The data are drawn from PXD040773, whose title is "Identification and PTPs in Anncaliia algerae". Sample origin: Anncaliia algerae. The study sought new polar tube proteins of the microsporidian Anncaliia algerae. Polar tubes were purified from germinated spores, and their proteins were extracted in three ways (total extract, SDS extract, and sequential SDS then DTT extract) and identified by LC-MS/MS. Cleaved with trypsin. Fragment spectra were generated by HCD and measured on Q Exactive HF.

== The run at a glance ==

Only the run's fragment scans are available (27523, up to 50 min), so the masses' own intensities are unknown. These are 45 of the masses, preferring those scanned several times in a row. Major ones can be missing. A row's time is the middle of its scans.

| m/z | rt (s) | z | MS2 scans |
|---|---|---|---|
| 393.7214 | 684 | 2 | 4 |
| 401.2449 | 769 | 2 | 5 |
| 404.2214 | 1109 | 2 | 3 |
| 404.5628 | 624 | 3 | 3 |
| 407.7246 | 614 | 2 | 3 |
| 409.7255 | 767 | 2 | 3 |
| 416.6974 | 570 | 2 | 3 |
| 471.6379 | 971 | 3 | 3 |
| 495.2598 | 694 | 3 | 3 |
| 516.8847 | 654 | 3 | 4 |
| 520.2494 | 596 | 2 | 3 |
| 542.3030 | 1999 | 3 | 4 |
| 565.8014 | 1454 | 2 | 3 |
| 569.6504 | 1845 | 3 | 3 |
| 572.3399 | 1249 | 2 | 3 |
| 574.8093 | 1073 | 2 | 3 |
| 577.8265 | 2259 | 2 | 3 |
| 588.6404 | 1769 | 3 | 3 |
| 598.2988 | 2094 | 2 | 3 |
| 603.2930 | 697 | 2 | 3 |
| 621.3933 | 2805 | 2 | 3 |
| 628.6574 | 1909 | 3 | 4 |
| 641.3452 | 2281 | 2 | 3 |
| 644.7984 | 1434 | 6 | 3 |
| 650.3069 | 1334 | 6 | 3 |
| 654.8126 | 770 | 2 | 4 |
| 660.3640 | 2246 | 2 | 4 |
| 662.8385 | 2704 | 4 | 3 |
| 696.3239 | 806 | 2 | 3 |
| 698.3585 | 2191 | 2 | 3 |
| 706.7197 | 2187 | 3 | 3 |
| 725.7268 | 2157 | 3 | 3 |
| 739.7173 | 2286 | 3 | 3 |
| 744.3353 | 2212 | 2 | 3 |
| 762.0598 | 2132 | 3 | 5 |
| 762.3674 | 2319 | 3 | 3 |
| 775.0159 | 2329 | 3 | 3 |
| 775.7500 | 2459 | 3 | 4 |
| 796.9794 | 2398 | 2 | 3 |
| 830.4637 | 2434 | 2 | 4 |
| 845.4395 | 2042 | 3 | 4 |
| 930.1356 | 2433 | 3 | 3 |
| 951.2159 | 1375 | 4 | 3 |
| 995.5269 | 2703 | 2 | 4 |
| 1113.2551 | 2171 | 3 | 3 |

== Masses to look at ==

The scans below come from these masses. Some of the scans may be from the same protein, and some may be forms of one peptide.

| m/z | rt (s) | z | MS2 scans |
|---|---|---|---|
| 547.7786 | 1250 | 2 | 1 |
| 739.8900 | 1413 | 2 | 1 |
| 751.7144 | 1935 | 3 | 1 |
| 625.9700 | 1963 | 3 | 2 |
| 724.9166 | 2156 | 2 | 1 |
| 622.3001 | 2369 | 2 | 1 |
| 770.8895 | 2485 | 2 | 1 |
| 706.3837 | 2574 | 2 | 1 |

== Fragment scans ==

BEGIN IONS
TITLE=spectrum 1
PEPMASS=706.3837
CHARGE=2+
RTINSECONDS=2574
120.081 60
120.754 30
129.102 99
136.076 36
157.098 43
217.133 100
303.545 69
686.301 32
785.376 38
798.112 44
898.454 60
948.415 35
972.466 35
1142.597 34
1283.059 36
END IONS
Peak labels: y(6) at 785.376; y(7) at 898.454; y(9) at 1142.597; b(2) at 157.098; a(2) at 129.102; imm(F) at 120.081; imm(Y) at 136.076
Rank 1: GVLPFLVDFYNK
Assignment confidence: highly likely, 90%
Other possibilities: -

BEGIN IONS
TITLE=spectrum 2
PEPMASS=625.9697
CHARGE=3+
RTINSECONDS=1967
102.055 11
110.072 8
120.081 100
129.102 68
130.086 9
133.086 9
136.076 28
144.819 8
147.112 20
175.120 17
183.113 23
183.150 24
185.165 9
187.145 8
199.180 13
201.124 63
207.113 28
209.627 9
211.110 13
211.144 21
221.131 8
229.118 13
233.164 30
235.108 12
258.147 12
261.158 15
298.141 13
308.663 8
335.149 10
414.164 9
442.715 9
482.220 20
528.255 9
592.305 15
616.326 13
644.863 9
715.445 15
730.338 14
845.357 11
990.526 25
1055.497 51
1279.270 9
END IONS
Peak labels: y(1) at 175.120; y(2) at 335.149; y(3) at 482.220; y(5) at 730.338; y(6) at 845.357; y(8) at 1055.497; y(8)++ at 528.255; y(9)++ at 592.305; b(2) at 229.118; b(2)-H2O at 211.110; b(3)-H2O at 298.141; a(1) at 102.055; a(2) at 201.124; int. PI-CO at 183.150; int. SF-CO at 207.113; int. PI at 211.144; int. SF at 235.108; int. EK at 258.147; imm(F) at 120.081
Rank 1: EVSFTEKPIDFTFC[+57.0215]R
Assignment confidence: almost certain, 99%
Other possibilities: -

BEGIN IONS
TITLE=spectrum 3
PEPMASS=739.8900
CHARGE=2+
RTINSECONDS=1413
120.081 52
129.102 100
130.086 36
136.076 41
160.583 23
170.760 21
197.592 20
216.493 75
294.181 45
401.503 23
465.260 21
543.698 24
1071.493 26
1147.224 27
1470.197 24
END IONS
Peak labels: y(2) at 294.181; y(1)-H2O at 129.102; y(1)-NH3 at 130.086; imm(F) at 120.081
Rank 1: KEESEQILVEFK
Assignment confidence: about even, 60%
Other possibilities: -

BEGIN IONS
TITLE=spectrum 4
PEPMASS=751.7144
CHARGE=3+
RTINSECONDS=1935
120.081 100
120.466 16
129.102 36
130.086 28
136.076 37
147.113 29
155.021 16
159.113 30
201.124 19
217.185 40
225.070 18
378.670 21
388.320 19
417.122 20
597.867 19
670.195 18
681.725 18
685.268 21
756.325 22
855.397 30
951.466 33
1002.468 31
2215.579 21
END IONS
Peak labels: y(1) at 147.113; y(8) at 951.466; b(6) at 756.325; b(6)++ at 378.670; b(7) at 855.397; b(8) at 1002.468; y(1)-H2O at 129.102; y(1)-NH3 at 130.086; int. VT at 201.124; imm(F) at 120.081; imm(Y) at 136.076
Rank 1: M[+15.9949]PRPEEVFVTVNEYGEVIK as its M+1 isotope
Assignment confidence: highly likely, 90%
Other possibilities: -

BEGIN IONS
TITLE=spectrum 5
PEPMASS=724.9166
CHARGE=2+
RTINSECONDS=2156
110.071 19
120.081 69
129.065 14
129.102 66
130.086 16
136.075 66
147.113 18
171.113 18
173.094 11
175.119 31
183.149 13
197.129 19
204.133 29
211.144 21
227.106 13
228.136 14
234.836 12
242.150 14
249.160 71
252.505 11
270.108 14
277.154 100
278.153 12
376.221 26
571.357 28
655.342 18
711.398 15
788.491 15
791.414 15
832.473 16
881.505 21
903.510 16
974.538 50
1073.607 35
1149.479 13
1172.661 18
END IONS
Peak labels: y(1) at 175.119; y(5) at 571.357; y(7) at 832.473; y(8) at 903.510; y(9) at 974.538; y(10) at 1073.607; y(11) at 1172.661; b(2) at 277.154; b(3) at 376.221; a(2) at 249.160; int. VA at 171.113; int. VAA at 242.150; imm(F) at 120.081; imm(Y) at 136.075
Rank 1: YLVVAANFPSVLR
Assignment confidence: almost certain, 99%
Other possibilities: -

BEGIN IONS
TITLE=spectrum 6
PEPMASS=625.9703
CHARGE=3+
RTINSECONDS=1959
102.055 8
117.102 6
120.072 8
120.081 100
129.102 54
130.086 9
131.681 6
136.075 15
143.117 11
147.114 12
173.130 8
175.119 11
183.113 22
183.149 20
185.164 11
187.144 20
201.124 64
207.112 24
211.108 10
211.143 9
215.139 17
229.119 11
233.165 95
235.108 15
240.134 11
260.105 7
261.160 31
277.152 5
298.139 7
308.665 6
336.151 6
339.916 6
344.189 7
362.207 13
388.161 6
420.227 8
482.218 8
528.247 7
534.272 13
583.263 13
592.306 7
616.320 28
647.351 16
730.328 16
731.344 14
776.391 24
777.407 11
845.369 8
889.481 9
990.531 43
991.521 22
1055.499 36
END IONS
Same precursor as scan 2 and at about the same time. The peaks in common include that scan's b(2), y(1), y(3), y(5), y(6), y(8), y(8)++ and y(9)++.
Peak labels: y(1) at 175.119; y(3) at 482.218; y(4) at 583.263; y(5) at 730.328; y(6) at 845.369; y(8) at 1055.499; y(8)++ at 528.247; y(9)++ at 592.306; b(2) at 229.119; b(2)-H2O at 211.108; b(3)-H2O at 298.139; a(1) at 102.055; a(2) at 201.124; imm(F) at 120.081
Rank 1: EVSFTEKPIDFTFC[+57.0215]R
Assignment confidence: almost certain, 99%
Other possibilities: -

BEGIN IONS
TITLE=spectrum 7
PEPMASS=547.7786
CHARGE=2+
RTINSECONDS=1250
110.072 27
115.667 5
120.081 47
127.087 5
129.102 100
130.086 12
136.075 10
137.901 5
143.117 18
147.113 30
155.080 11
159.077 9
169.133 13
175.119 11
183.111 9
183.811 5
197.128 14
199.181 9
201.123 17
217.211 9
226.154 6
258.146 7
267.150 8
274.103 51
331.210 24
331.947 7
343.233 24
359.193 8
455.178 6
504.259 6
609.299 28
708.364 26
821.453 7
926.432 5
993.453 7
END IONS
Peak labels: y(1) at 175.119; y(3) at 331.210; y(5) at 609.299; y(6) at 708.364; y(7) at 821.453; b(2) at 159.077; b(3) at 274.103; imm(Y) at 136.075
Rank 1: TGDIVYDVGR
Assignment confidence: almost certain, 99%
Other possibilities: -

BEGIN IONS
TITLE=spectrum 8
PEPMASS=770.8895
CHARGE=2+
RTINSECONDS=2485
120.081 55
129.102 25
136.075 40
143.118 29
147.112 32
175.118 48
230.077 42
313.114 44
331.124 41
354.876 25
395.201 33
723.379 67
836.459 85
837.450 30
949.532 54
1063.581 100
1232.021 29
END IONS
Peak labels: y(1) at 175.118; y(3) at 395.201; y(6) at 723.379; y(7) at 836.459; y(8) at 949.532; y(9) at 1063.581; b(2) at 230.077; b(3) at 331.124; b(3)-H2O at 313.114; imm(F) at 120.081; imm(Y) at 136.075
Rank 1: DNTFNLLNTLGYR
Assignment confidence: almost certain, 99%
Other possibilities: -

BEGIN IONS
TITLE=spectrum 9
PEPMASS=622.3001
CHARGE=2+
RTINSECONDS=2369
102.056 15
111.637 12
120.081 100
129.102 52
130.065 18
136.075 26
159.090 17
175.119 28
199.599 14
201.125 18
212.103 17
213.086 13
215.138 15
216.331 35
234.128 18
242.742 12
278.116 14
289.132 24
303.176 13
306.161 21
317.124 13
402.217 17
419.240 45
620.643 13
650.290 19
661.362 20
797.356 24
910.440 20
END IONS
Peak labels: y(1) at 175.119; y(2) at 303.176; y(5) at 650.290; y(6) at 797.356; y(7) at 910.440; a(2) at 306.161; a(3) at 419.240; imm(E) at 102.056; imm(F) at 120.081; imm(W) at 159.090
Rank 1: WFLFSMEQR
Assignment confidence: almost certain, 99%
Other possibilities: -

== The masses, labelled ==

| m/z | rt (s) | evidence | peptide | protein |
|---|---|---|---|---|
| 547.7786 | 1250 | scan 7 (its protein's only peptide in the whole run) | TGDIVYDVGR | Metal-dependent protein hydrolase (A0A059F1Z5) (rests on one peptide) |
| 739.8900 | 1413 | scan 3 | KEESEQILVEFK (uncertain) | Importin N-terminal domain-containing protein (A0A059EZI2), if the peptide is right |
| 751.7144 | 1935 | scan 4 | M[+15.9949]PRPEEVFVTVNEYGEVIK as its M+1 isotope | Importin N-terminal domain-containing protein (A0A059EZI2) |
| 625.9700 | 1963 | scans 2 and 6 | EVSFTEKPIDFTFC[+57.0215]R | Coatomer WD associated region domain-containing protein (A0A059EY12) |
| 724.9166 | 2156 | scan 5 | YLVVAANFPSVLR | Ribosomal protein eL8/eL30/eS12/Gadd45 domain-containing protein (A0A059F343) |
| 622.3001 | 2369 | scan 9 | WFLFSMEQR | Importin N-terminal domain-containing protein (A0A059EZI2) |
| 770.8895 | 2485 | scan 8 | DNTFNLLNTLGYR | Coatomer WD associated region domain-containing protein (A0A059EY12) |
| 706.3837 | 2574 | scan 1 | GVLPFLVDFYNK | Importin N-terminal domain-containing protein (A0A059EZI2) |

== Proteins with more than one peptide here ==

- Scans 1, 4 and 9: 3 peptides of Importin N-terminal domain-containing protein (H312_02335, A0A059EZI2). These scans cover residues 79-87, 421-439 and 705-716 of its 1010 residues. Scan 3 may belong here too.
- Scans 2, 6 and 8: 2 peptides of Coatomer WD associated region domain-containing protein (H312_03026, A0A059EY12). These scans cover residues 327-339 and 410-424 of its 650 residues.